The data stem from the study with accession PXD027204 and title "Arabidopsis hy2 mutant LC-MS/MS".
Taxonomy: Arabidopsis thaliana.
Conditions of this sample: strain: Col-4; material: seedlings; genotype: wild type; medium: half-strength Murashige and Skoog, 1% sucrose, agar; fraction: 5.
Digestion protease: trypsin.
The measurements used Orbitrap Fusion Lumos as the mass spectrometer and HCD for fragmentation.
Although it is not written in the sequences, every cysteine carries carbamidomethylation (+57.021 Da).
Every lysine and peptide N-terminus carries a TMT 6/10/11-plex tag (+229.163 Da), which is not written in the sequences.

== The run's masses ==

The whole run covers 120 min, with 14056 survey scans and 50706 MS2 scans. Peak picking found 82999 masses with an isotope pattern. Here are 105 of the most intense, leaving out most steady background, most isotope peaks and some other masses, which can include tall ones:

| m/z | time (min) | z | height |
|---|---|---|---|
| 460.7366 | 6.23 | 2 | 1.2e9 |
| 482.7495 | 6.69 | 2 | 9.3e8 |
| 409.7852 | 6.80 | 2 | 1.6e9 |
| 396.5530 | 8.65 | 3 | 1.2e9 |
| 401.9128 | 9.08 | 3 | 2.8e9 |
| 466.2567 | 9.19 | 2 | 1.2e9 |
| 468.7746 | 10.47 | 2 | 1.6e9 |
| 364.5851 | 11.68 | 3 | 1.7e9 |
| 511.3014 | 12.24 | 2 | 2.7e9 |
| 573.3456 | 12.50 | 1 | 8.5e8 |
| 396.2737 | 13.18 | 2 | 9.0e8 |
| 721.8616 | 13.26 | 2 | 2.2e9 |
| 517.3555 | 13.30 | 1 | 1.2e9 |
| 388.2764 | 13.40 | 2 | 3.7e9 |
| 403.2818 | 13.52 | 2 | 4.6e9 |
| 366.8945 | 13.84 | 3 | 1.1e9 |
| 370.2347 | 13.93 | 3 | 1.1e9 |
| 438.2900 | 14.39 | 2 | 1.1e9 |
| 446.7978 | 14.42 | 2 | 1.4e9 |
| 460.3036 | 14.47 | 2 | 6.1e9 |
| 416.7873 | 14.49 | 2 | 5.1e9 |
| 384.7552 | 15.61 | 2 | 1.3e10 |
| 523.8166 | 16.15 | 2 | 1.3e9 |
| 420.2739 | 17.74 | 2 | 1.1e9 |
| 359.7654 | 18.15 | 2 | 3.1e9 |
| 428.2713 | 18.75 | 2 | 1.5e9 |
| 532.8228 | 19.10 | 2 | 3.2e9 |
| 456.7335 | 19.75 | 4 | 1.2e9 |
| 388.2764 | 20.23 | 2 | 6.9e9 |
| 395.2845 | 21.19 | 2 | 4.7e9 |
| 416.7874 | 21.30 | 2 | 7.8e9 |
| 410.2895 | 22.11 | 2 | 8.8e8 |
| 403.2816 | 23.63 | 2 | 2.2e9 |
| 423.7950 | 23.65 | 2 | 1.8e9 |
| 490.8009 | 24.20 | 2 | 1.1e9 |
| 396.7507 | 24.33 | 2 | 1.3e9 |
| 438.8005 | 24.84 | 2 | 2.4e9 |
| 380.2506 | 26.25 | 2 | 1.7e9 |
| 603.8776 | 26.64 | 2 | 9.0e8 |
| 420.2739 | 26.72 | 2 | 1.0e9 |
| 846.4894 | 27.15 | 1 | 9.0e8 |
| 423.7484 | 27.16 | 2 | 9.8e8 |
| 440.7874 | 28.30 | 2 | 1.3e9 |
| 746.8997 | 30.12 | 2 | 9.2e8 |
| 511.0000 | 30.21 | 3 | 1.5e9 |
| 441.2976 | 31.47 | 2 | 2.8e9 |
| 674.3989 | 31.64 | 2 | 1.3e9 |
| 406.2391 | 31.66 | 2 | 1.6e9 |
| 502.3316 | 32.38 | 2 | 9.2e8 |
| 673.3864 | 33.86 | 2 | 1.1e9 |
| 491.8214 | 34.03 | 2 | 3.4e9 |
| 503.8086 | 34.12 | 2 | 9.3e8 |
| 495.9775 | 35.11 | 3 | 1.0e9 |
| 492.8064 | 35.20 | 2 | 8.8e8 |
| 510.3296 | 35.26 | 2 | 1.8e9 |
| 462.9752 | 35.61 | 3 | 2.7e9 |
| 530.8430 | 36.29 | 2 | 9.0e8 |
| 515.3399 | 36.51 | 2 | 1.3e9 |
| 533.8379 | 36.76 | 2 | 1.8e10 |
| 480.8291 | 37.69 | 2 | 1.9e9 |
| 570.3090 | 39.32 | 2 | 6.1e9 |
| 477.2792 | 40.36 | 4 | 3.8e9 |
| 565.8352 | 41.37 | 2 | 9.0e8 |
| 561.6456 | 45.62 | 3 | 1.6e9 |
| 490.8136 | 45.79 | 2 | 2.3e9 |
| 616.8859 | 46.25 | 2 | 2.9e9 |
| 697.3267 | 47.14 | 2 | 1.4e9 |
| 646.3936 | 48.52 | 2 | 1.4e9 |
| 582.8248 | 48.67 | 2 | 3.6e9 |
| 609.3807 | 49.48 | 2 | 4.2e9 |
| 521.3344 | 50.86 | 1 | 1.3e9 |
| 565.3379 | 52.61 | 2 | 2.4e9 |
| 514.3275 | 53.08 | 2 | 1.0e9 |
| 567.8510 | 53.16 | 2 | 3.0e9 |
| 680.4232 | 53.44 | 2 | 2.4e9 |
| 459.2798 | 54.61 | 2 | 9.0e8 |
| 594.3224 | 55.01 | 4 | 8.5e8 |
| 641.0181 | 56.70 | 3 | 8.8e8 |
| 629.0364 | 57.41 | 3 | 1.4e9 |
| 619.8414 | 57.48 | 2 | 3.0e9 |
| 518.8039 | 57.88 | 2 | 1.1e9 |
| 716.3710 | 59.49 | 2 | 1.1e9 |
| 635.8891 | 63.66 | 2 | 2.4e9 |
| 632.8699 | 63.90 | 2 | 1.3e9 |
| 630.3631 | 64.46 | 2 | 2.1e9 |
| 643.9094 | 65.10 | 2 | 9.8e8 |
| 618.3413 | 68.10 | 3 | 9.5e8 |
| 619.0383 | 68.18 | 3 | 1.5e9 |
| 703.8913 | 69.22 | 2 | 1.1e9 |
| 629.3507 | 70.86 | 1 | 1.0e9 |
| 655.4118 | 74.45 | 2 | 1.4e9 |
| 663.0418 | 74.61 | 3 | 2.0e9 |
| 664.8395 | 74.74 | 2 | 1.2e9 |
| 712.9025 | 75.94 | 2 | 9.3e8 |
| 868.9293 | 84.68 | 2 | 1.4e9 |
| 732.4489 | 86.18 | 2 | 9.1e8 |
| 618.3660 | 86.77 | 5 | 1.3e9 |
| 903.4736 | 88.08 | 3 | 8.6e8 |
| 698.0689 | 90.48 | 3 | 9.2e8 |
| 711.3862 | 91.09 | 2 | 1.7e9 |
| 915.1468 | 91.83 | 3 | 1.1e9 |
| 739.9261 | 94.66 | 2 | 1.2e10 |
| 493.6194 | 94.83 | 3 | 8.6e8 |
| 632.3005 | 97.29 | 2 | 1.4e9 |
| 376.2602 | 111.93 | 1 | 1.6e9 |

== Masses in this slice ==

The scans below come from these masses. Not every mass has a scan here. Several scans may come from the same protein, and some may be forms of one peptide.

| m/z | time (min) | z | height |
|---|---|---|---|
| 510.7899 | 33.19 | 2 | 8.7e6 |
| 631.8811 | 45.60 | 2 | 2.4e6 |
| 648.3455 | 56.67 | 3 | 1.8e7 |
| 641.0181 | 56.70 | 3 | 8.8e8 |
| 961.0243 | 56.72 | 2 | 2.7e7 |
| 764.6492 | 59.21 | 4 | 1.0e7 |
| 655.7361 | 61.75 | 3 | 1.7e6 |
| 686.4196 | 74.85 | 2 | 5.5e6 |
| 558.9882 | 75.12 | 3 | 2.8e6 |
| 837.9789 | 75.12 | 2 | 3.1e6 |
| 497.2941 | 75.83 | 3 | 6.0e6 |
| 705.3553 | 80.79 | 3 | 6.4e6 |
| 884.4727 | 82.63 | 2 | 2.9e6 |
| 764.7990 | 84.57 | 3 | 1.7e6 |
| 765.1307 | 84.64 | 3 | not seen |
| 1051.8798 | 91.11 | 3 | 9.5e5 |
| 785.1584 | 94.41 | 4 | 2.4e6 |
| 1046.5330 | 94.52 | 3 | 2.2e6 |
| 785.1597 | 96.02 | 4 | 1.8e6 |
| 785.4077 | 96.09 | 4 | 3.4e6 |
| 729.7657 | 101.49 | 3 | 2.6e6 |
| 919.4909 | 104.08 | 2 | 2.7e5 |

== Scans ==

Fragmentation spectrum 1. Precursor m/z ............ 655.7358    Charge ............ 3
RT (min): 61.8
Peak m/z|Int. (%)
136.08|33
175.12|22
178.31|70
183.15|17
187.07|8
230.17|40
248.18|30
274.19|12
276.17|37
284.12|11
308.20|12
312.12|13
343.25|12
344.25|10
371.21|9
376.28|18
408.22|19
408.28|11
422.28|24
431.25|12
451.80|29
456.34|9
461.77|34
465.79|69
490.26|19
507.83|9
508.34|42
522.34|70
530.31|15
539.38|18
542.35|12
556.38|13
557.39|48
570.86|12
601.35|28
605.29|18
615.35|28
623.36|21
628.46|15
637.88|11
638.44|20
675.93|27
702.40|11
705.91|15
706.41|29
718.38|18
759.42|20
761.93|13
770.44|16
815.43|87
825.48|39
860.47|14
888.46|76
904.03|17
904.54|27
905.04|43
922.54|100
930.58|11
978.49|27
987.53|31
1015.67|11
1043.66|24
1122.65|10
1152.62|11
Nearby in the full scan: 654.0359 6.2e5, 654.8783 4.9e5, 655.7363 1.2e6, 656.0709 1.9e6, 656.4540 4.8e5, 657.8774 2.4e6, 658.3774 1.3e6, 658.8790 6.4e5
Matches:
#1 KQQSLPPIPLETR 0.99
Source protein: Uncharacterized protein (C24_LOCUS13025, A0A5S9XD64)
Fragment ions: {"175.12": "y1", "276.17": "y2", "615.35": "y5", "825.48": "y7", "922.54": "y8", "461.77": "y8++", "1122.65": "y10", "422.28": "b3++", "930.58": "b4", "465.79": "b4++", "1043.66": "b5", "522.34": "b5++", "570.86": "b6++", "675.93": "b8++", "1015.67": "a5", "308.20": "LPP internal", "230.17": "cleaved tag"}
Apparently also in the isolation window: NSVATGEVYPLDSEVR/3 at m/z 655.68, with y2 274.19, b2 431.25, y4 490.26, b3 530.31, b4 601.35, y5 605.29, b5 702.40, y6 718.38, b6 759.42, y7 815.43, b7 888.46, y8 978.49, b8 987.53

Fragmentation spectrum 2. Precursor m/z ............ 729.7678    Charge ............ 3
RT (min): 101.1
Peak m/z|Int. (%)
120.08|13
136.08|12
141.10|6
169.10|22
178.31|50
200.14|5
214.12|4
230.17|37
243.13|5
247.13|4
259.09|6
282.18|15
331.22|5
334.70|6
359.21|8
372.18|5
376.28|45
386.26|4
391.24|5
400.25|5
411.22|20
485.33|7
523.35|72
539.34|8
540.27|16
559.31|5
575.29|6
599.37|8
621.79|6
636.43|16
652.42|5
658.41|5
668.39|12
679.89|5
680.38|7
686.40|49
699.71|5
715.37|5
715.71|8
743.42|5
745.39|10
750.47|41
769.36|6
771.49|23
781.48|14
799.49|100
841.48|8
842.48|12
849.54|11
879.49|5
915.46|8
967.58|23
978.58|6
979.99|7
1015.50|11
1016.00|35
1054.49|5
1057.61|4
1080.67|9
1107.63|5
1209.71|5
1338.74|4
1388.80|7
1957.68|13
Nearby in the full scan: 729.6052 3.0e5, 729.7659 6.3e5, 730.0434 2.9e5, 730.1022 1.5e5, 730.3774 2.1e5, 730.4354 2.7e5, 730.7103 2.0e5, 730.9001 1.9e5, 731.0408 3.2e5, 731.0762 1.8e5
Matches:
#1 VGVNSIPAIEEVNIFK 0.99
Source protein: Nascent polypeptide-associated complex subunit beta (At1g73230, Q9CAT7)
Fragment ions: {"376.28": "y1", "523.35": "y2", "636.43": "y3", "750.47": "y4", "849.54": "y5", "978.58": "y6", "1107.63": "y7", "1388.80": "y10", "386.26": "b2", "485.33": "b3", "599.37": "b4", "686.40": "b5", "799.49": "b6", "967.58": "b8", "1080.67": "b9", "1209.71": "b10", "668.39": "b5-H2O", "781.48": "b6-H2O", "658.41": "a5", "771.49": "a6", "141.10": "PA-CO internal", "169.10": "PA internal", "214.12": "VN internal", "243.13": "IE internal", "259.09": "EE internal", "282.18": "IPA internal", "372.18": "IEE internal", "411.22": "PAIE internal", "540.27": "PAIEE internal", "120.08": "immonium F", "230.17": "cleaved tag"}

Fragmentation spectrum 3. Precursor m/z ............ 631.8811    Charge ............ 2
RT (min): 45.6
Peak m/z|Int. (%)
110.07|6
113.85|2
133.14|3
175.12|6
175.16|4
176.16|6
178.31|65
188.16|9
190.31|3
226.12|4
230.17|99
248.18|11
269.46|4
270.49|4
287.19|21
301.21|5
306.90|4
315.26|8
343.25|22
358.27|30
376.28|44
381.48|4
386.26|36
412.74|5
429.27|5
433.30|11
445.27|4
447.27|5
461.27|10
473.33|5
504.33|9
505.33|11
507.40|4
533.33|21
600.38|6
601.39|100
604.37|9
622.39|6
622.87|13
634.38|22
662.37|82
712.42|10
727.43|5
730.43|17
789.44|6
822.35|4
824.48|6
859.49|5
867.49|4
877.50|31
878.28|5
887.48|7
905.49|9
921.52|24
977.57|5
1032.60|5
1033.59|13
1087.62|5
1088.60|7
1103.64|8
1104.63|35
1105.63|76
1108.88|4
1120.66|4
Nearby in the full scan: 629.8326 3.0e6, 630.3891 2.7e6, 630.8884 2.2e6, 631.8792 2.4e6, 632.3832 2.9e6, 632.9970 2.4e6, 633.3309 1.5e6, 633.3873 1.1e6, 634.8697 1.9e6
Matches:
#1 GVFEPQK 0.99
Source protein: Heavy metal-associated isoprenylated plant protein 7 (HIPP07, Q9C5D3)
Fragment ions: {"376.28": "y1", "504.33": "y2", "601.39": "y3", "730.43": "y4", "877.50": "y5", "287.19": "b1", "386.26": "b2", "533.33": "b3", "662.37": "b4", "887.48": "b6", "712.42": "y4-H2O", "859.49": "y5-H2O", "358.27": "a2", "505.33": "a3", "634.38": "a4", "622.87": "p-H2O++", "226.12": "PQ internal", "230.17": "cleaved tag"}

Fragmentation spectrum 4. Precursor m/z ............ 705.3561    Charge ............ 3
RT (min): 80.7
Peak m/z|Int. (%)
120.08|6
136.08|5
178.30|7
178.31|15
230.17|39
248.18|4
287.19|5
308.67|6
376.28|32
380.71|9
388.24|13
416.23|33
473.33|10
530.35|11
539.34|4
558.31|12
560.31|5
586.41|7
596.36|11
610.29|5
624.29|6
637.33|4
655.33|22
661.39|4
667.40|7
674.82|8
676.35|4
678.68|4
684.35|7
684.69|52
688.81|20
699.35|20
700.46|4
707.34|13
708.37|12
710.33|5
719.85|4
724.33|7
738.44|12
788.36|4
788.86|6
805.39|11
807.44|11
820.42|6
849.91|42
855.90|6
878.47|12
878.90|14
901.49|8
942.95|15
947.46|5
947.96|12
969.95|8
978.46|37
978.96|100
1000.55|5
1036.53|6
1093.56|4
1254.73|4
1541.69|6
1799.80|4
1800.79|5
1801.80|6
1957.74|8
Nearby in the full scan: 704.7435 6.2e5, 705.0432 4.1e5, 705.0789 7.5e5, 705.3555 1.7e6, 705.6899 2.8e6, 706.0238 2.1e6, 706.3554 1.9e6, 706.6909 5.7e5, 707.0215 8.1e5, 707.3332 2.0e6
Matches:
#1 AVCM[Oxidation]ISNNTAVAEVFSR 0.90
Source protein: Tubulin alpha-5 chain (TUBA5, B9DHQ0) (or a close relative)
Fragment ions: {"637.33": "y5", "708.37": "y6", "807.44": "y7", "878.47": "y8", "1093.56": "y10", "560.31": "b3", "707.34": "b4", "820.42": "b5", "699.35": "p-H2O+++", "120.08": "immonium F", "230.17": "cleaved tag"}

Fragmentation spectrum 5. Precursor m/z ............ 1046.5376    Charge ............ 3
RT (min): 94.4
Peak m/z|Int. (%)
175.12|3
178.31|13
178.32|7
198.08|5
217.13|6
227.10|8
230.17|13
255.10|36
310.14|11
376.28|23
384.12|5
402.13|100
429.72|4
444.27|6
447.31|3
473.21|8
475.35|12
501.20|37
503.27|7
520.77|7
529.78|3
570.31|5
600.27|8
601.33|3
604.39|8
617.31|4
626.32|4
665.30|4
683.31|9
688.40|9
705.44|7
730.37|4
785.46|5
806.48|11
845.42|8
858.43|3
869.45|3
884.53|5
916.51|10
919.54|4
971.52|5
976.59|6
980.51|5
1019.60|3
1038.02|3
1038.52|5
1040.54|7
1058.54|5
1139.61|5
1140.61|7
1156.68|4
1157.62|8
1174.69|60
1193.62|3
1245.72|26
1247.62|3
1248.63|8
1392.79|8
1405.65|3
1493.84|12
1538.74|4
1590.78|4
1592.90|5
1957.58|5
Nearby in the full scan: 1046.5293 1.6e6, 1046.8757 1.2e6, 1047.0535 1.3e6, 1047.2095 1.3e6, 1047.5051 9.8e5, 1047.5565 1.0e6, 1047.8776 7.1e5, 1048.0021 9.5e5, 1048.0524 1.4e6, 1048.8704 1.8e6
Matches:
#1 AYHEQLSVPEITNAVFEPASM[Oxidation]MAK 0.50
#2 AYHEQLSVPEITNAVFEPASMM[Oxidation]AK 0.40
Source protein: Tubulin alpha-5 chain (TUBA5, B9DHQ0)
Fragment ions for the first candidate: {"376.28": "y1", "447.31": "y2", "980.51": "y7", "1040.54": "y17++", "1140.61": "y19++", "601.33": "b3", "730.37": "b4", "858.43": "b5", "429.72": "b5++", "971.52": "b6", "1058.54": "b7", "529.78": "b7++", "1157.62": "b8", "916.51": "y7-CH4SO", "869.45": "y14-NH3++", "520.77": "b7-H2O++", "1139.61": "b8-H2O", "570.31": "b8-H2O++", "230.17": "cleaved tag"}

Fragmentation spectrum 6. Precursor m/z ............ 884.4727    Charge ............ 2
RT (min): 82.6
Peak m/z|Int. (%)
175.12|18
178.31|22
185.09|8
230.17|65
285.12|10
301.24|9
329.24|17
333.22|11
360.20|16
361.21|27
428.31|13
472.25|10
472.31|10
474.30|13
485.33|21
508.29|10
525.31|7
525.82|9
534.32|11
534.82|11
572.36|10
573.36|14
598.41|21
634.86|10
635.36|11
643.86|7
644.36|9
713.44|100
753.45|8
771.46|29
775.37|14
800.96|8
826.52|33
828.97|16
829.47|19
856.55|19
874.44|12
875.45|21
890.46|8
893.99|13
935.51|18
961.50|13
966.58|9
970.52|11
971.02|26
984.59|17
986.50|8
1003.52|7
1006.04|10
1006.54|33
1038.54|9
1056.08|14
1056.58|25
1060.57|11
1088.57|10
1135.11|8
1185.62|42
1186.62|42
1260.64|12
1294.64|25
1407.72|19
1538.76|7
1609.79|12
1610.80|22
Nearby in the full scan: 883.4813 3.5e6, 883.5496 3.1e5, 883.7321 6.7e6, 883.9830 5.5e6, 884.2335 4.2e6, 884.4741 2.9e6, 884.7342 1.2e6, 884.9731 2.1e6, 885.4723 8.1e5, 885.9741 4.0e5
Matches:
#1 MISNNTAVAEVFSR 0.99
Source protein: Tubulin alpha-5 chain (TUBA5, B9DHQ0) (or a close relative)
Fragment ions: {"175.12": "y1", "508.29": "y4", "1294.64": "y12", "1407.72": "y13", "361.21": "b1", "474.30": "b2", "890.46": "b6", "961.50": "b7", "1060.57": "b8", "1260.64": "b10", "333.22": "a1", "230.17": "cleaved tag"}

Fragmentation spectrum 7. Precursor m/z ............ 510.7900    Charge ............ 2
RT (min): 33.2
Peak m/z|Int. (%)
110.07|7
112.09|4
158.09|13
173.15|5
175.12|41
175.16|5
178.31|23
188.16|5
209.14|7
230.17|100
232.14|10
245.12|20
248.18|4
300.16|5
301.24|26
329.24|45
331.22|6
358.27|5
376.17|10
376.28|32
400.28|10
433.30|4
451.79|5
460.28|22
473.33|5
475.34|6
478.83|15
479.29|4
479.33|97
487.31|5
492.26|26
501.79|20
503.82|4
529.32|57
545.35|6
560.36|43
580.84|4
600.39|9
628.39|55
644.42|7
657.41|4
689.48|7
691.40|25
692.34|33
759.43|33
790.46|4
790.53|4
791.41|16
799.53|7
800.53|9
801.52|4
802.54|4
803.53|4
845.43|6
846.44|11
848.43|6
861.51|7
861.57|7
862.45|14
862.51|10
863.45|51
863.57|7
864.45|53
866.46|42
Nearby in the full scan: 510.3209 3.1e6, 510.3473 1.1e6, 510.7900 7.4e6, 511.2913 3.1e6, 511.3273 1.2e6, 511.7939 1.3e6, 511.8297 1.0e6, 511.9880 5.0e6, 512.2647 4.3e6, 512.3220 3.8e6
Matches:
#1 VAEVMSR 0.98
Source protein: Uncharacterized protein (C24_LOCUS13025, A0A5S9XD64)
Fragment ions: {"175.12": "y1", "492.26": "y4", "692.34": "y6", "329.24": "b1", "400.28": "b2", "529.32": "b3", "628.39": "b4", "759.43": "b5", "158.09": "y1-NH3", "245.12": "y2-NH3", "376.17": "y3-NH3", "301.24": "a1", "600.39": "a4", "501.79": "p-H2O++", "300.16": "AEV internal", "112.09": "immonium R-NH3", "230.17": "cleaved tag"}

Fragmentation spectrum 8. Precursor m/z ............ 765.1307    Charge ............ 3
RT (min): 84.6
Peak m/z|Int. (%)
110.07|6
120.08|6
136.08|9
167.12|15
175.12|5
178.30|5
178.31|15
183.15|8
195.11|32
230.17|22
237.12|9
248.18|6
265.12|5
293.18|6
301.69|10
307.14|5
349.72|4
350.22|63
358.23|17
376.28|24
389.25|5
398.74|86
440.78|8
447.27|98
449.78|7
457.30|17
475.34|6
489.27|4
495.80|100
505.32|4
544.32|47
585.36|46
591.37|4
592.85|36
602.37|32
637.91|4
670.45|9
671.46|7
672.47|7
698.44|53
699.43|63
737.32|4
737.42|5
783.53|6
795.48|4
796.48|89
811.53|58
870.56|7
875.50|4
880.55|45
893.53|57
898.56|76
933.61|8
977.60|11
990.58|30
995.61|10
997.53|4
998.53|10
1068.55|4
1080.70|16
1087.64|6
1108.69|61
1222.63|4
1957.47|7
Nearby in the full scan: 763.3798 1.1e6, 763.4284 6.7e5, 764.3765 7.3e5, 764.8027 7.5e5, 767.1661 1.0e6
Matches:
#1 QVQLLSPIPPPPPPPEK with an M+1 precursor 0.99
Source protein: Heavy metal-associated isoprenylated plant protein 7 (HIPP07, Q9C5D3)
Fragment ions: {"376.28": "y1", "505.32": "y2", "602.37": "y3", "301.69": "y3++", "699.43": "y4", "350.22": "y4++", "796.48": "y5", "398.74": "y5++", "893.53": "y6", "447.27": "y6++", "990.58": "y7", "495.80": "y7++", "1087.64": "y8", "544.32": "y8++", "592.85": "y9++", "358.23": "b1", "457.30": "b2", "585.36": "b3", "698.44": "b4", "811.53": "b5", "898.56": "b6", "995.61": "b7", "1108.69": "b8", "880.55": "b6-H2O", "977.60": "b7-H2O", "670.45": "a4", "783.53": "a5", "870.56": "a6", "1080.70": "a8", "167.12": "PP-CO internal", "195.11": "PP internal", "230.17": "cleaved tag"}

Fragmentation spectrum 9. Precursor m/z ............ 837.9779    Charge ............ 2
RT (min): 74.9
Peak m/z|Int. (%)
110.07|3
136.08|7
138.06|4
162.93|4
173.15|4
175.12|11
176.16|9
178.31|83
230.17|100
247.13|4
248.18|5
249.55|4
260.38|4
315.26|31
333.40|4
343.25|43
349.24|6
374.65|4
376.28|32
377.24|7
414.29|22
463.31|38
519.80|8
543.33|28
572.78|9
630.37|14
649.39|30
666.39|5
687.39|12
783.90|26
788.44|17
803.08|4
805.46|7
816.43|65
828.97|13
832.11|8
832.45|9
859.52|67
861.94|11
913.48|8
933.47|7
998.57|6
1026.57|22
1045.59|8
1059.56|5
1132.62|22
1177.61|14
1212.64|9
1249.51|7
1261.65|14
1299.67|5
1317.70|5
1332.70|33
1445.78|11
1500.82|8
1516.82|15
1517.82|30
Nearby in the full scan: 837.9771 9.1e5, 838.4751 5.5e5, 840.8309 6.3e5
Matches:
#1 IAESGEPLWSK 0.99
Source protein: Uncharacterized protein (C24_LOCUS13025, A0A5S9XD64)
Fragment ions: {"376.28": "y1", "463.31": "y2", "649.39": "y3", "859.52": "y5", "1045.59": "y7", "1132.62": "y8", "1261.65": "y9", "1332.70": "y10", "343.25": "b1", "414.29": "b2", "543.33": "b3", "630.37": "b4", "687.39": "b5", "816.43": "b6", "913.48": "b7", "1026.57": "b8", "1212.64": "b9", "315.26": "a1", "788.44": "a6", "998.57": "a8", "828.97": "p-H2O++", "230.17": "cleaved tag"}

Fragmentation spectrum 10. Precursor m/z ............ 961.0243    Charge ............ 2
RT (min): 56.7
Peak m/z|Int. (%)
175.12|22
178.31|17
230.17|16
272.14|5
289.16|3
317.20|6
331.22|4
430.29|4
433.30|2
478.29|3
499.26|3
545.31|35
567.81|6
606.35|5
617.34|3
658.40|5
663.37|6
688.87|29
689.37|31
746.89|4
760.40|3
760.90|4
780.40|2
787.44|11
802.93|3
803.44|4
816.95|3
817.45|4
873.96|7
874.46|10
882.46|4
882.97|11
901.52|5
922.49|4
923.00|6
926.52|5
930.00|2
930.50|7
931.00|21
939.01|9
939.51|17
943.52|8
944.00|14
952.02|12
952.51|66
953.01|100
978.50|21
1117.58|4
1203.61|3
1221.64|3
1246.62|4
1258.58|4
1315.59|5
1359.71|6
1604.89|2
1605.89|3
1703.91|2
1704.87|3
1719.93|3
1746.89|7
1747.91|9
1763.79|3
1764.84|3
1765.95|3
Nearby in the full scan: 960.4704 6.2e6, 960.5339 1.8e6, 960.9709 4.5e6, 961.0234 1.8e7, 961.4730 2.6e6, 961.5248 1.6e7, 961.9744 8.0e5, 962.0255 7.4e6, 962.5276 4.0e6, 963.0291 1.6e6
Matches:
#1 SLDIERPTYTNLNR 0.99
Source protein: Tubulin alpha-5 chain (TUBA5, B9DHQ0)
Fragment ions: {"175.12": "y1", "289.16": "y2", "617.34": "y5", "780.40": "y6", "978.50": "y8", "567.81": "y9++", "688.87": "y11++", "802.93": "y13++", "317.20": "b1", "430.29": "b2", "545.31": "b3", "658.40": "b4", "787.44": "b5", "760.40": "b11++", "816.95": "b12++", "873.96": "b13++", "272.14": "y2-NH3", "499.26": "y4-NH3", "1117.58": "y9-NH3", "1246.62": "y10-NH3", "1359.71": "y11-NH3", "926.52": "b6-NH3", "952.02": "p-H2O++", "952.51": "p-NH3++", "230.17": "cleaved tag", "689.37": "y11++ 13C", "760.90": "b11++ 13C", "817.45": "b12++ 13C", "874.46": "b13++ 13C", "953.01": "p-NH3++ 13C"}

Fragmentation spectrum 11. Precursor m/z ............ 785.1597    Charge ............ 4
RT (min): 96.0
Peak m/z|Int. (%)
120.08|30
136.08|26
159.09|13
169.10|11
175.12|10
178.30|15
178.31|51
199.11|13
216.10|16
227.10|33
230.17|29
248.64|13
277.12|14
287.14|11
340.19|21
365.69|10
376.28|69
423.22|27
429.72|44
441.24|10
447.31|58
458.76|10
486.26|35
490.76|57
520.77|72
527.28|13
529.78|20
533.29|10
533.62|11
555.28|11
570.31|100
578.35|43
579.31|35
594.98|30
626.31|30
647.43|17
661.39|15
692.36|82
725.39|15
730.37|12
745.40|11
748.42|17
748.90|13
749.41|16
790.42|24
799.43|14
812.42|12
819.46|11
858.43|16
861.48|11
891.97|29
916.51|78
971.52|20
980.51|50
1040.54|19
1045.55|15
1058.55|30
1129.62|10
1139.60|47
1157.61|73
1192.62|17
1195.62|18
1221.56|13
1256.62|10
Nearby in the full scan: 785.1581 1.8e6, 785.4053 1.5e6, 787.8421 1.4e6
Matches:
#1 AYHEQLSVPEITNAVFEPASM[Oxidation]MAK 0.95
Source protein: Tubulin alpha-5 chain (TUBA5, B9DHQ0)
Fragment ions: {"376.28": "y1", "447.31": "y2", "578.35": "y3", "725.39": "y4", "812.42": "y5", "980.51": "y7", "490.76": "y7++", "555.28": "y8++", "1256.62": "y9", "1040.54": "y17++", "730.37": "b4", "365.69": "b4++", "858.43": "b5", "429.72": "b5++", "971.52": "b6", "486.26": "b6++", "1058.55": "b7", "529.78": "b7++", "1157.61": "b8", "579.31": "b8++", "692.36": "b10++", "748.90": "b11++", "799.43": "b12++", "891.97": "b14++", "661.39": "y4-CH4SO", "748.42": "y5-CH4SO", "819.46": "y6-CH4SO", "916.51": "y7-CH4SO", "458.76": "y7-CH4SO++", "1045.55": "y8-CH4SO", "1192.62": "y9-CH4SO", "1195.62": "y20-H2O++", "520.77": "b7-H2O++", "1139.60": "b8-H2O", "570.31": "b8-H2O++", "790.42": "b12-H2O++", "1129.62": "a8", "169.10": "PA internal", "199.11": "PE-CO internal", "216.10": "TN internal", "227.10": "PE internal", "277.12": "FE internal", "287.14": "TNA internal", "340.19": "PEI internal", "441.24": "PEIT internal", "626.31": "PEITNA internal", "120.08": "immonium F", "136.08": "immonium Y", "230.17": "cleaved tag"}

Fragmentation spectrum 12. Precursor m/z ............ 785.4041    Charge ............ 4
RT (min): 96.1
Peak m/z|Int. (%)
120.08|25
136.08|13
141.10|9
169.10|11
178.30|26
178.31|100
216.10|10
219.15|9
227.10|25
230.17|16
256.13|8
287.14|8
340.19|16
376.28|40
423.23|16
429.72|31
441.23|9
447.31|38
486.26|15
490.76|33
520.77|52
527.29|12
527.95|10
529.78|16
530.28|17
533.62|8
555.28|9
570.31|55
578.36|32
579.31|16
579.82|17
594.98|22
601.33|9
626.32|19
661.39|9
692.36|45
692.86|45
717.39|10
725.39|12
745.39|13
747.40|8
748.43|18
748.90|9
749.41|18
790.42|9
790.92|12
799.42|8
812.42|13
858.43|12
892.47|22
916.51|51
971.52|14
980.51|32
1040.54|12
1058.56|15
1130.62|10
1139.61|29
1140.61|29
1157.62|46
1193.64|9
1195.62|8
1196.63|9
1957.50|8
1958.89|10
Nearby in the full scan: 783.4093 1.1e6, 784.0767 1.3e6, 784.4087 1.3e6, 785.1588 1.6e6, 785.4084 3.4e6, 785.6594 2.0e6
Compared with scan 11, this peptide measures about 0.98 Da heavier. Shared peaks include that scan's y1, y2, y3, y4, y5, y7, y7++ and y8++.
Matches:
#1 AYHEQLSVPEITN[Deamidated]AVFEPASM[Oxidation]MAK 0.90
Source protein: Tubulin alpha-5 chain (TUBA5, B9DHQ0)
Fragment ions: {"376.28": "y1", "447.31": "y2", "578.36": "y3", "725.39": "y4", "812.42": "y5", "980.51": "y7", "490.76": "y7++", "555.28": "y8++", "601.33": "b3", "858.43": "b5", "429.72": "b5++", "971.52": "b6", "486.26": "b6++", "1058.56": "b7", "529.78": "b7++", "1157.62": "b8", "579.31": "b8++", "692.36": "b10++", "748.90": "b11++", "799.42": "b12++", "661.39": "y4-CH4SO", "748.43": "y5-CH4SO", "916.51": "y7-CH4SO", "1040.54": "b7-H2O", "520.77": "b7-H2O++", "1139.61": "b8-H2O", "570.31": "b8-H2O++", "790.42": "b12-H2O++", "141.10": "PA-CO internal", "169.10": "PA internal", "227.10": "PE internal", "256.13": "PAS internal", "340.19": "PEI internal", "441.23": "PEIT internal", "120.08": "immonium F", "136.08": "immonium Y", "230.17": "cleaved tag", "530.28": "b7++ 13C", "579.82": "b8++ 13C", "692.86": "b10++ 13C", "790.92": "b12-H2O++ 13C", "1140.61": "b8-H2O 13C"}

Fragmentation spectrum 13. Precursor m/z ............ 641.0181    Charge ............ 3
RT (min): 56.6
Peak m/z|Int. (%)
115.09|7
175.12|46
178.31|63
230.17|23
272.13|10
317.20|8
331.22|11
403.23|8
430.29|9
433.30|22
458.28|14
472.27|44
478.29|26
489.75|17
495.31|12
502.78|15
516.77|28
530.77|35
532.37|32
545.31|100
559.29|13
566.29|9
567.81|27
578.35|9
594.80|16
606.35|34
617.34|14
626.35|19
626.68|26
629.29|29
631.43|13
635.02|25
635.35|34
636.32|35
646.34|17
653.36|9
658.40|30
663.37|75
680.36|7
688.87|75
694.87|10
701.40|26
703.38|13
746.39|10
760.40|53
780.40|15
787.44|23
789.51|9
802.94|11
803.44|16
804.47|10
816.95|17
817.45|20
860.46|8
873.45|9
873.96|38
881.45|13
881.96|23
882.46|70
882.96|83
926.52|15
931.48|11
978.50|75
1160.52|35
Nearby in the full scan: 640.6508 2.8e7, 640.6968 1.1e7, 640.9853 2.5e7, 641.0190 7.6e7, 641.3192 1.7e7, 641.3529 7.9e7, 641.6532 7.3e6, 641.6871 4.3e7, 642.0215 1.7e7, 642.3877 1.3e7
The same neutral mass as scan 10, at another charge and at about the same time. The peaks in common include scan 10's b12++, b13++, y1, y5, y6, y8, y9++ and y11++.
Matches:
#1 SLDIERPTYTNLNR 0.99
Source protein: Tubulin alpha-5 chain (TUBA5, B9DHQ0)
Fragment ions: {"175.12": "y1", "617.34": "y5", "780.40": "y6", "881.45": "y7", "978.50": "y8", "489.75": "y8++", "567.81": "y9++", "688.87": "y11++", "317.20": "b1", "430.29": "b2", "545.31": "b3", "658.40": "b4", "787.44": "b5", "472.27": "b6++", "703.38": "b10++", "760.40": "b11++", "816.95": "b12++", "873.96": "b13++", "272.13": "y2-NH3", "559.29": "y9-NH3++", "680.36": "y11-NH3++", "926.52": "b6-NH3", "694.87": "b10-NH3++", "635.02": "p-H2O+++", "635.35": "p-NH3+++", "230.17": "cleaved tag", "817.45": "b12++ 13C"}

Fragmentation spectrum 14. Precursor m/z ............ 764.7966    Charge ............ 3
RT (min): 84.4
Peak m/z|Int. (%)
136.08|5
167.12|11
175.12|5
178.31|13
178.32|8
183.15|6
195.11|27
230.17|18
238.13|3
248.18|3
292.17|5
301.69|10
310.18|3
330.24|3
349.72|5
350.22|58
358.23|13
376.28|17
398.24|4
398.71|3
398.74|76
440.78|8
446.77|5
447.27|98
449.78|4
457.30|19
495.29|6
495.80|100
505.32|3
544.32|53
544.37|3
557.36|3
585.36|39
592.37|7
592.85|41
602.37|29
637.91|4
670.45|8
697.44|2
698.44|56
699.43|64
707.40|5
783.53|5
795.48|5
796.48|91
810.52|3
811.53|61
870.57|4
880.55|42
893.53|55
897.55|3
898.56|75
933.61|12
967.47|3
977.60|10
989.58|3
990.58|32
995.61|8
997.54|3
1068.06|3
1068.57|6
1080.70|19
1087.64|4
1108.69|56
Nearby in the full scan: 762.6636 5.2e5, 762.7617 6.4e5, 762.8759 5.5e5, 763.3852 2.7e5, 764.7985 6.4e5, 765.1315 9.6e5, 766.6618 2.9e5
Matches:
#1 QVQLLSPIPPPPPPPEK 0.99
Source protein: Heavy metal-associated isoprenylated plant protein 7 (HIPP07, Q9C5D3)
Fragment ions: {"376.28": "y1", "505.32": "y2", "602.37": "y3", "301.69": "y3++", "699.43": "y4", "350.22": "y4++", "796.48": "y5", "398.74": "y5++", "893.53": "y6", "447.27": "y6++", "990.58": "y7", "495.80": "y7++", "1087.64": "y8", "544.32": "y8++", "592.85": "y9++", "358.23": "b1", "457.30": "b2", "585.36": "b3", "698.44": "b4", "811.53": "b5", "898.56": "b6", "995.61": "b7", "1108.69": "b8", "880.55": "b6-H2O", "977.60": "b7-H2O", "330.24": "a1", "557.36": "a3", "670.45": "a4", "783.53": "a5", "870.57": "a6", "1080.70": "a8", "167.12": "PP-CO internal", "195.11": "PP internal", "292.17": "PPP internal", "230.17": "cleaved tag"}

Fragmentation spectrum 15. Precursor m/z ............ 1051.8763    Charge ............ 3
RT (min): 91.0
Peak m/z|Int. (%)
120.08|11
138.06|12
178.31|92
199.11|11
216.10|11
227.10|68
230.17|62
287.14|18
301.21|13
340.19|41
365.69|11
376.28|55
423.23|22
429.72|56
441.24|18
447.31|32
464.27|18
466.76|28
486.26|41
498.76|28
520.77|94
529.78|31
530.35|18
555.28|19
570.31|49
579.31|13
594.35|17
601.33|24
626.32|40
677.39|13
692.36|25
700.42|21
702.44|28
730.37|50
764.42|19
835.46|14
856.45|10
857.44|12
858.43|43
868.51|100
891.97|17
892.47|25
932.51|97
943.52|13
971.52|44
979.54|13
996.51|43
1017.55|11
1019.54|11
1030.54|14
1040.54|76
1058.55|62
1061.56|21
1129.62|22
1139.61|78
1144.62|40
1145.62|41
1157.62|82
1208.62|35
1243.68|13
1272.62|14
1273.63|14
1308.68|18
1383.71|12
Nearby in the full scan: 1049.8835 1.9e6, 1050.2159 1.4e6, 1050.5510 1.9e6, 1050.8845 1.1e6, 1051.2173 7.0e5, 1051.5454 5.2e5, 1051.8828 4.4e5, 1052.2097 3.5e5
Compared with scan 11, this peptide measures about 16.00 Da heavier. Recurring here: scan 11's b7, b7++, b8, b8++, b10++, b14++, y1 and y2. Shifted by that mass, divided by the ion's charge: that scan's y3 to 594.35, y7 to 996.51, y7++ to 498.76, y9 to 1272.62.
Matches:
#1 AYHEQLSVPEITNAVFEPASM[Oxidation]M[Oxidation]AK 0.99
Source protein: Tubulin alpha-5 chain (TUBA5, B9DHQ0)
Fragment ions: {"376.28": "y1", "447.31": "y2", "594.35": "y3", "996.51": "y7", "498.76": "y7++", "1272.62": "y9", "301.21": "b1", "464.27": "b2", "601.33": "b3", "730.37": "b4", "365.69": "b4++", "858.43": "b5", "429.72": "b5++", "971.52": "b6", "486.26": "b6++", "1058.55": "b7", "529.78": "b7++", "1157.62": "b8", "579.31": "b8++", "1383.71": "b10", "692.36": "b10++", "856.45": "b13++", "891.97": "b14++", "530.35": "y3-CH4SO", "677.39": "y4-CH4SO", "764.42": "y5-CH4SO", "835.46": "y6-CH4SO", "932.51": "y7-CH4SO", "466.76": "y7-CH4SO++", "1061.56": "y8-CH4SO", "1208.62": "y9-CH4SO", "1040.54": "b7-H2O", "520.77": "b7-H2O++", "1139.61": "b8-H2O", "570.31": "b8-H2O++", "943.52": "a6", "1129.62": "a8", "1030.54": "p-CH4SO+++", "199.11": "PE-CO internal", "216.10": "TN internal", "227.10": "PE internal", "287.14": "TNA internal", "340.19": "PEI internal", "441.24": "PEIT internal", "555.28": "PEITN internal", "626.32": "PEITNA internal", "120.08": "immonium F", "230.17": "cleaved tag", "892.47": "b14++ 13C", "1273.63": "y9 13C"}

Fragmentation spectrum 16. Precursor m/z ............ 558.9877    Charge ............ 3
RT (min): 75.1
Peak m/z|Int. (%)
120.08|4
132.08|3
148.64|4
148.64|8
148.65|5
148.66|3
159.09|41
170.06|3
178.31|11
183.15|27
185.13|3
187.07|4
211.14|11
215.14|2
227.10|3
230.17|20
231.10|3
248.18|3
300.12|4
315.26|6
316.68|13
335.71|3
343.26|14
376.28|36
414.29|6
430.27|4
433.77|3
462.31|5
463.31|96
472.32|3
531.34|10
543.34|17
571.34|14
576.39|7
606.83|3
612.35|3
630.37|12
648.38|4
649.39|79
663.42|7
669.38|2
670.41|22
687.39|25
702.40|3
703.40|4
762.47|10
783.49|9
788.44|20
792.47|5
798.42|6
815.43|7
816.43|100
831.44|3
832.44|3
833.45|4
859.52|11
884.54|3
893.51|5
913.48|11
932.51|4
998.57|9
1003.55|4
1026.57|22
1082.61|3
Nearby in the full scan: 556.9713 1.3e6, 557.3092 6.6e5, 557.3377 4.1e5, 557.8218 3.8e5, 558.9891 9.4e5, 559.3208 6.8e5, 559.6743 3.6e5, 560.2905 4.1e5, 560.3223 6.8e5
Same neutral mass as scan 9, at another charge and at about the same time. The peaks in common include scan 9's b5, b6, b7, b8, y1, y2, y3 and y5.
Matches:
#1 IAESGEPLWSK 0.99
Source protein: Uncharacterized protein (C24_LOCUS13025, A0A5S9XD64)
Fragment ions: {"376.28": "y1", "463.31": "y2", "649.39": "y3", "762.47": "y4", "859.52": "y5", "430.27": "y5++", "343.26": "b1", "414.29": "b2", "543.34": "b3", "630.37": "b4", "687.39": "b5", "816.43": "b6", "913.48": "b7", "1026.57": "b8", "316.68": "y3-NH3++", "612.35": "b4-H2O", "669.38": "b5-H2O", "798.42": "b6-H2O", "315.26": "a1", "788.44": "a6", "998.57": "a8", "183.15": "PL-CO internal", "187.07": "GE internal", "211.14": "PL internal", "227.10": "EP internal", "159.09": "immonium W", "230.17": "cleaved tag"}

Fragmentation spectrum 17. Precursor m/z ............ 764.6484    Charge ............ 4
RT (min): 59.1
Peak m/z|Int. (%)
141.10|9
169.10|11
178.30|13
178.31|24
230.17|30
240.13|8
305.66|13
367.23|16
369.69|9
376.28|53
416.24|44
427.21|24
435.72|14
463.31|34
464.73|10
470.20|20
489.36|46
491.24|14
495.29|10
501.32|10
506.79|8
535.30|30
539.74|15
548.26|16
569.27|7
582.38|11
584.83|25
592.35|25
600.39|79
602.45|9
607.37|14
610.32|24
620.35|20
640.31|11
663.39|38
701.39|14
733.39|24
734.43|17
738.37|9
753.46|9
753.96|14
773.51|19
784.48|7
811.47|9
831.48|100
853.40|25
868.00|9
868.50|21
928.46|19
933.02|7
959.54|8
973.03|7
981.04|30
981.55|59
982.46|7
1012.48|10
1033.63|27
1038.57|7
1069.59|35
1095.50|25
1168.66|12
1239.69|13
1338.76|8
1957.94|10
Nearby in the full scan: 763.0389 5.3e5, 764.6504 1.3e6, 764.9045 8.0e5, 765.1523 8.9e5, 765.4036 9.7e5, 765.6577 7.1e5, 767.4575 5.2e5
Matches:
#1 HQDQDQNPENDKDPYGNLLK 0.99
Source protein: Uncharacterized protein (C24_LOCUS13025, A0A5S9XD64)
Fragment ions: {"376.28": "y1", "489.36": "y2", "602.45": "y3", "773.51": "y5", "1033.63": "y7", "753.46": "y9++", "868.00": "y11++", "981.04": "y13++", "367.23": "b1", "495.29": "b2", "610.32": "b3", "305.66": "b3++", "738.37": "b4", "369.69": "b4++", "853.40": "b5", "427.21": "b5++", "491.24": "b6++", "1095.50": "b7", "548.26": "b7++", "539.74": "b7-NH3++", "928.46": "PENDKD internal", "230.17": "cleaved tag", "753.96": "y9++ 13C", "981.55": "y13++ 13C"}
Apparently also in the isolation window: LASVPSGGGGGVAVASATSGGGGGGGAPAAESK/4 at m/z 764.90, with y2 463.31, b3 501.32, y3 592.35, b4 600.39, y4 663.39, y5 734.43, b6 784.48, y6 831.48, y8 959.54, b11 1069.59, b12 1168.66, b13 1239.69, b14 1338.76

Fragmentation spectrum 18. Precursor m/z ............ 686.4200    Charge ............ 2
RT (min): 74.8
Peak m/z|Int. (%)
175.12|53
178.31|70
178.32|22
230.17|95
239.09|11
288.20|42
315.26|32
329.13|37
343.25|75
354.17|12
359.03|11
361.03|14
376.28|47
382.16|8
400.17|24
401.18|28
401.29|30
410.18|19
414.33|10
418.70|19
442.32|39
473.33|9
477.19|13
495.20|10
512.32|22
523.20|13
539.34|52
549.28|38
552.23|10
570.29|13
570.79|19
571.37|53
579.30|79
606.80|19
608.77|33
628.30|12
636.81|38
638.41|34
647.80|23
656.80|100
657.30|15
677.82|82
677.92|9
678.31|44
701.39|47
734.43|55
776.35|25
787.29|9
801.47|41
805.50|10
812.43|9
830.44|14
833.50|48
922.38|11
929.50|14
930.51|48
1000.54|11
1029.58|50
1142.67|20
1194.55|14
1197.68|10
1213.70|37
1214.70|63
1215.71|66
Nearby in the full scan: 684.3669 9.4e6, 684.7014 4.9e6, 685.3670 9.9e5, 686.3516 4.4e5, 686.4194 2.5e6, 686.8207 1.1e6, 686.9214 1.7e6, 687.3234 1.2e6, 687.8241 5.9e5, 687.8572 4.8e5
Matches:
#1 LVEYVYK 0.99
Source protein: Heavy metal-associated isoprenylated plant protein 7 (HIPP07, Q9C5D3)
Fragment ions: {"376.28": "y1", "539.34": "y2", "638.41": "y3", "801.47": "y4", "930.51": "y5", "1029.58": "y6", "343.25": "b1", "442.32": "b2", "571.37": "b3", "734.43": "b4", "833.50": "b5", "315.26": "a1", "414.33": "a2", "805.50": "a5", "230.17": "cleaved tag"}

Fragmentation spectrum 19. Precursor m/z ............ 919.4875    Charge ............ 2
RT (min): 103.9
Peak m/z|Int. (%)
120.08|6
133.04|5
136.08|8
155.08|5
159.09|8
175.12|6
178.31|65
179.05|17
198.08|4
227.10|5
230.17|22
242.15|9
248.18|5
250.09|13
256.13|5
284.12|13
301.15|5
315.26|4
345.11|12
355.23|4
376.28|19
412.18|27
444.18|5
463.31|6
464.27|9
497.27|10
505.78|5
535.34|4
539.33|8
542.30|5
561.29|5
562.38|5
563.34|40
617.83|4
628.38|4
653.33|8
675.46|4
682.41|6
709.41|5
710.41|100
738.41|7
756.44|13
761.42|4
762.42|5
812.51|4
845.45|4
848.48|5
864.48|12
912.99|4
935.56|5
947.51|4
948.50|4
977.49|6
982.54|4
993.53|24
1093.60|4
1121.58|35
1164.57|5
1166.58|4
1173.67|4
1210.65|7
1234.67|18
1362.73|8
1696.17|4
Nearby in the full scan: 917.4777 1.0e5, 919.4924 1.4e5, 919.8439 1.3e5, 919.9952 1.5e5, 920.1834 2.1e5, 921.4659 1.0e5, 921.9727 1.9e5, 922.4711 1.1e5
Matches:
#1 SFVFPGEQIQILAC 0.99
Source protein: Uncharacterized protein (C24_LOCUS13025, A0A5S9XD64)
Fragment ions: {"179.05": "y1", "250.09": "y2", "845.45": "y7", "464.27": "b2", "563.34": "b3", "710.41": "b4", "864.48": "b6", "993.53": "b7", "1121.58": "b8", "1234.67": "b9", "1362.73": "b10", "535.34": "a3", "682.41": "a4", "155.08": "PG internal", "242.15": "QI internal", "284.12": "PGE internal", "355.23": "IQI internal", "412.18": "PGEQ internal", "653.33": "PGEQIQ internal", "120.08": "immonium F", "133.04": "immonium C(cam)", "230.17": "cleaved tag"}

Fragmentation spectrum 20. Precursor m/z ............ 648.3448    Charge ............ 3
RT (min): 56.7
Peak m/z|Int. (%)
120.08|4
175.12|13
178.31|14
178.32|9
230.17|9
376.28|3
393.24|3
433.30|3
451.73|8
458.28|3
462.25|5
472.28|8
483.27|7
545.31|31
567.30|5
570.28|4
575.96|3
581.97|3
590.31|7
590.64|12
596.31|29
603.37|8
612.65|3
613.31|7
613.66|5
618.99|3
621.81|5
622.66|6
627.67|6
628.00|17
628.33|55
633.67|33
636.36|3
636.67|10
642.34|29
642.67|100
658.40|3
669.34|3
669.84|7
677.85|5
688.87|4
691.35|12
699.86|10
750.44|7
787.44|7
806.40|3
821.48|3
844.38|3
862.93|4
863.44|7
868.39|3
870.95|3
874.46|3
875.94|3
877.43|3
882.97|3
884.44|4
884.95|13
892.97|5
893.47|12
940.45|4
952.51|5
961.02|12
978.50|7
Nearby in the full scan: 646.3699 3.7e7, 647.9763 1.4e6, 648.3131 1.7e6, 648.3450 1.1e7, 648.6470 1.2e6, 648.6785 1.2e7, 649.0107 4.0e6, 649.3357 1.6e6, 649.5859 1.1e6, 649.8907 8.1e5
Matches: no confident match

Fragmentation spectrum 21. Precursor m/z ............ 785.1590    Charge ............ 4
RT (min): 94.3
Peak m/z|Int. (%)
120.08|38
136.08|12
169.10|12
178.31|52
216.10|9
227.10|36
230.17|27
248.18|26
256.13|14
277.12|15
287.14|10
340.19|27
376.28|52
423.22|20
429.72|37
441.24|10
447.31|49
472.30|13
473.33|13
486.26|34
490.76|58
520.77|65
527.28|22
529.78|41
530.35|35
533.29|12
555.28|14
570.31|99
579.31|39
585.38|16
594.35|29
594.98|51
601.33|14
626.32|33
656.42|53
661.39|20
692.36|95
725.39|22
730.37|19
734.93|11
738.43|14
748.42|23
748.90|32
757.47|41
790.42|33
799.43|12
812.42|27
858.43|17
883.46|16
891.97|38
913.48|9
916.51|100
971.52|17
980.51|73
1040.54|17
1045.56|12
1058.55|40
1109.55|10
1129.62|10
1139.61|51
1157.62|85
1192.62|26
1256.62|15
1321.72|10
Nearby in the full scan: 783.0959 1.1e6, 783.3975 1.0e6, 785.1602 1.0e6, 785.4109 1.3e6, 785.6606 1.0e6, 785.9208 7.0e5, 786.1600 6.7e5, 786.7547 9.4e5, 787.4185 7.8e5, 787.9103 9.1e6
The same precursor as scan 11, but 2 min earlier. A modification may sit on another residue here, which would move the fragments between the two sites. Shared peaks include that scan's y2, y4, y5, y7, y7++, y8++, y9 and y17++.
Matches:
#1 AYHEQLSVPEITNAVFEPASMM[Oxidation]AK 0.95
Source protein: Tubulin alpha-5 chain (TUBA5, B9DHQ0)
Fragment ions: {"376.28": "y1", "447.31": "y2", "594.35": "y3", "725.39": "y4", "812.42": "y5", "883.46": "y6", "980.51": "y7", "490.76": "y7++", "1109.55": "y8", "555.28": "y8++", "1256.62": "y9", "1040.54": "y17++", "601.33": "b3", "730.37": "b4", "858.43": "b5", "429.72": "b5++", "971.52": "b6", "486.26": "b6++", "1058.55": "b7", "529.78": "b7++", "1157.62": "b8", "579.31": "b8++", "692.36": "b10++", "748.90": "b11++", "799.43": "b12++", "891.97": "b14++", "530.35": "y3-CH4SO", "661.39": "y4-CH4SO", "748.42": "y5-CH4SO", "916.51": "y7-CH4SO", "1045.56": "y8-CH4SO", "1192.62": "y9-CH4SO", "520.77": "b7-H2O++", "1139.61": "b8-H2O", "570.31": "b8-H2O++", "790.42": "b12-H2O++", "1129.62": "a8", "169.10": "PA internal", "216.10": "TN internal", "227.10": "PE internal", "256.13": "PAS internal", "277.12": "FE internal", "287.14": "TNA internal", "340.19": "PEI internal", "441.24": "PEIT internal", "626.32": "PEITNA internal", "120.08": "immonium F", "136.08": "immonium Y", "230.17": "cleaved tag"}

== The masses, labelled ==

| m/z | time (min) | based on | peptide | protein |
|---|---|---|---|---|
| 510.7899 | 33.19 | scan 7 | VAEVMSR | Uncharacterized protein (A0A5S9XD64) |
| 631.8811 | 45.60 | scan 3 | GVFEPQK | HIPP07 |
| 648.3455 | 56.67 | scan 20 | unassigned | - |
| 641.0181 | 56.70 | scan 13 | SLDIERPTYTNLNR | TUBA5 |
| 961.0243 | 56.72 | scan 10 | SLDIERPTYTNLNR | TUBA5 |
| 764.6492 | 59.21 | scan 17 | HQDQDQNPENDKDPYGNLLK | Uncharacterized protein (A0A5S9XD64) |
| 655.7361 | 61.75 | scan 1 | KQQSLPPIPLETR | Uncharacterized protein (A0A5S9XD64) |
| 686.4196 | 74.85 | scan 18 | LVEYVYK | HIPP07 |
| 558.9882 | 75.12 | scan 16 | IAESGEPLWSK | Uncharacterized protein (A0A5S9XD64) |
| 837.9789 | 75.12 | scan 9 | IAESGEPLWSK | Uncharacterized protein (A0A5S9XD64) |
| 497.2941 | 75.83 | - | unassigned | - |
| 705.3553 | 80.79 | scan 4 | AVCM[Oxidation]ISNNTAVAEVFSR | TUBA5 (or a close relative) |
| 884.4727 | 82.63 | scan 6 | MISNNTAVAEVFSR | TUBA5 (or a close relative) |
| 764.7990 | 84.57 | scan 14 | QVQLLSPIPPPPPPPEK | HIPP07 |
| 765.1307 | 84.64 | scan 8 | QVQLLSPIPPPPPPPEK with an M+1 precursor | HIPP07 |
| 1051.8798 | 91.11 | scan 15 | AYHEQLSVPEITNAVFEPASM[Oxidation]M[Oxidation]AK | TUBA5 |
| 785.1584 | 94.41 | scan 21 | AYHEQLSVPEITNAVFEPASMM[Oxidation]AK | TUBA5 |
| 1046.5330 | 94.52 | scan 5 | AYHEQLSVPEITNAVFEPASM[Oxidation]MAK (site uncertain) | TUBA5 |
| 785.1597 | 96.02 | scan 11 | AYHEQLSVPEITNAVFEPASM[Oxidation]MAK | TUBA5 |
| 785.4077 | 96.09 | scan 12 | AYHEQLSVPEITN[Deamidated]AVFEPASM[Oxidation]MAK | TUBA5 |
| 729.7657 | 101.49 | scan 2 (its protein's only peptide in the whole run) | VGVNSIPAIEEVNIFK | At1g73230 (rests on one peptide) |
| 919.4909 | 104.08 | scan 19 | SFVFPGEQIQILAC | Uncharacterized protein (A0A5S9XD64) |

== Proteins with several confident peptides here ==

- Scans 1, 7, 9, 16, 17 and 19: 5 peptides of Uncharacterized protein (C24_LOCUS13025, A0A5S9XD64). These scans cover residues 121-134, 150-156, 240-250, 330-349 and 734-746 of its 838 residues.
- Scans 3, 8, 14 and 18: 3 peptides of Heavy metal-associated isoprenylated plant protein 7 (HIPP07, Q9C5D3). These scans cover residues 135-151 and 214-227 of its 355 residues.
- Scans 4, 5, 6, 10, 11, 12, 13, 15 and 21: 4 peptides of Tubulin alpha-5 chain (TUBA5, B9DHQ0). These scans cover residues 216-229, 281-304 and 374-390 of its 450 residues. 2 of the peptides could also come from a close relative.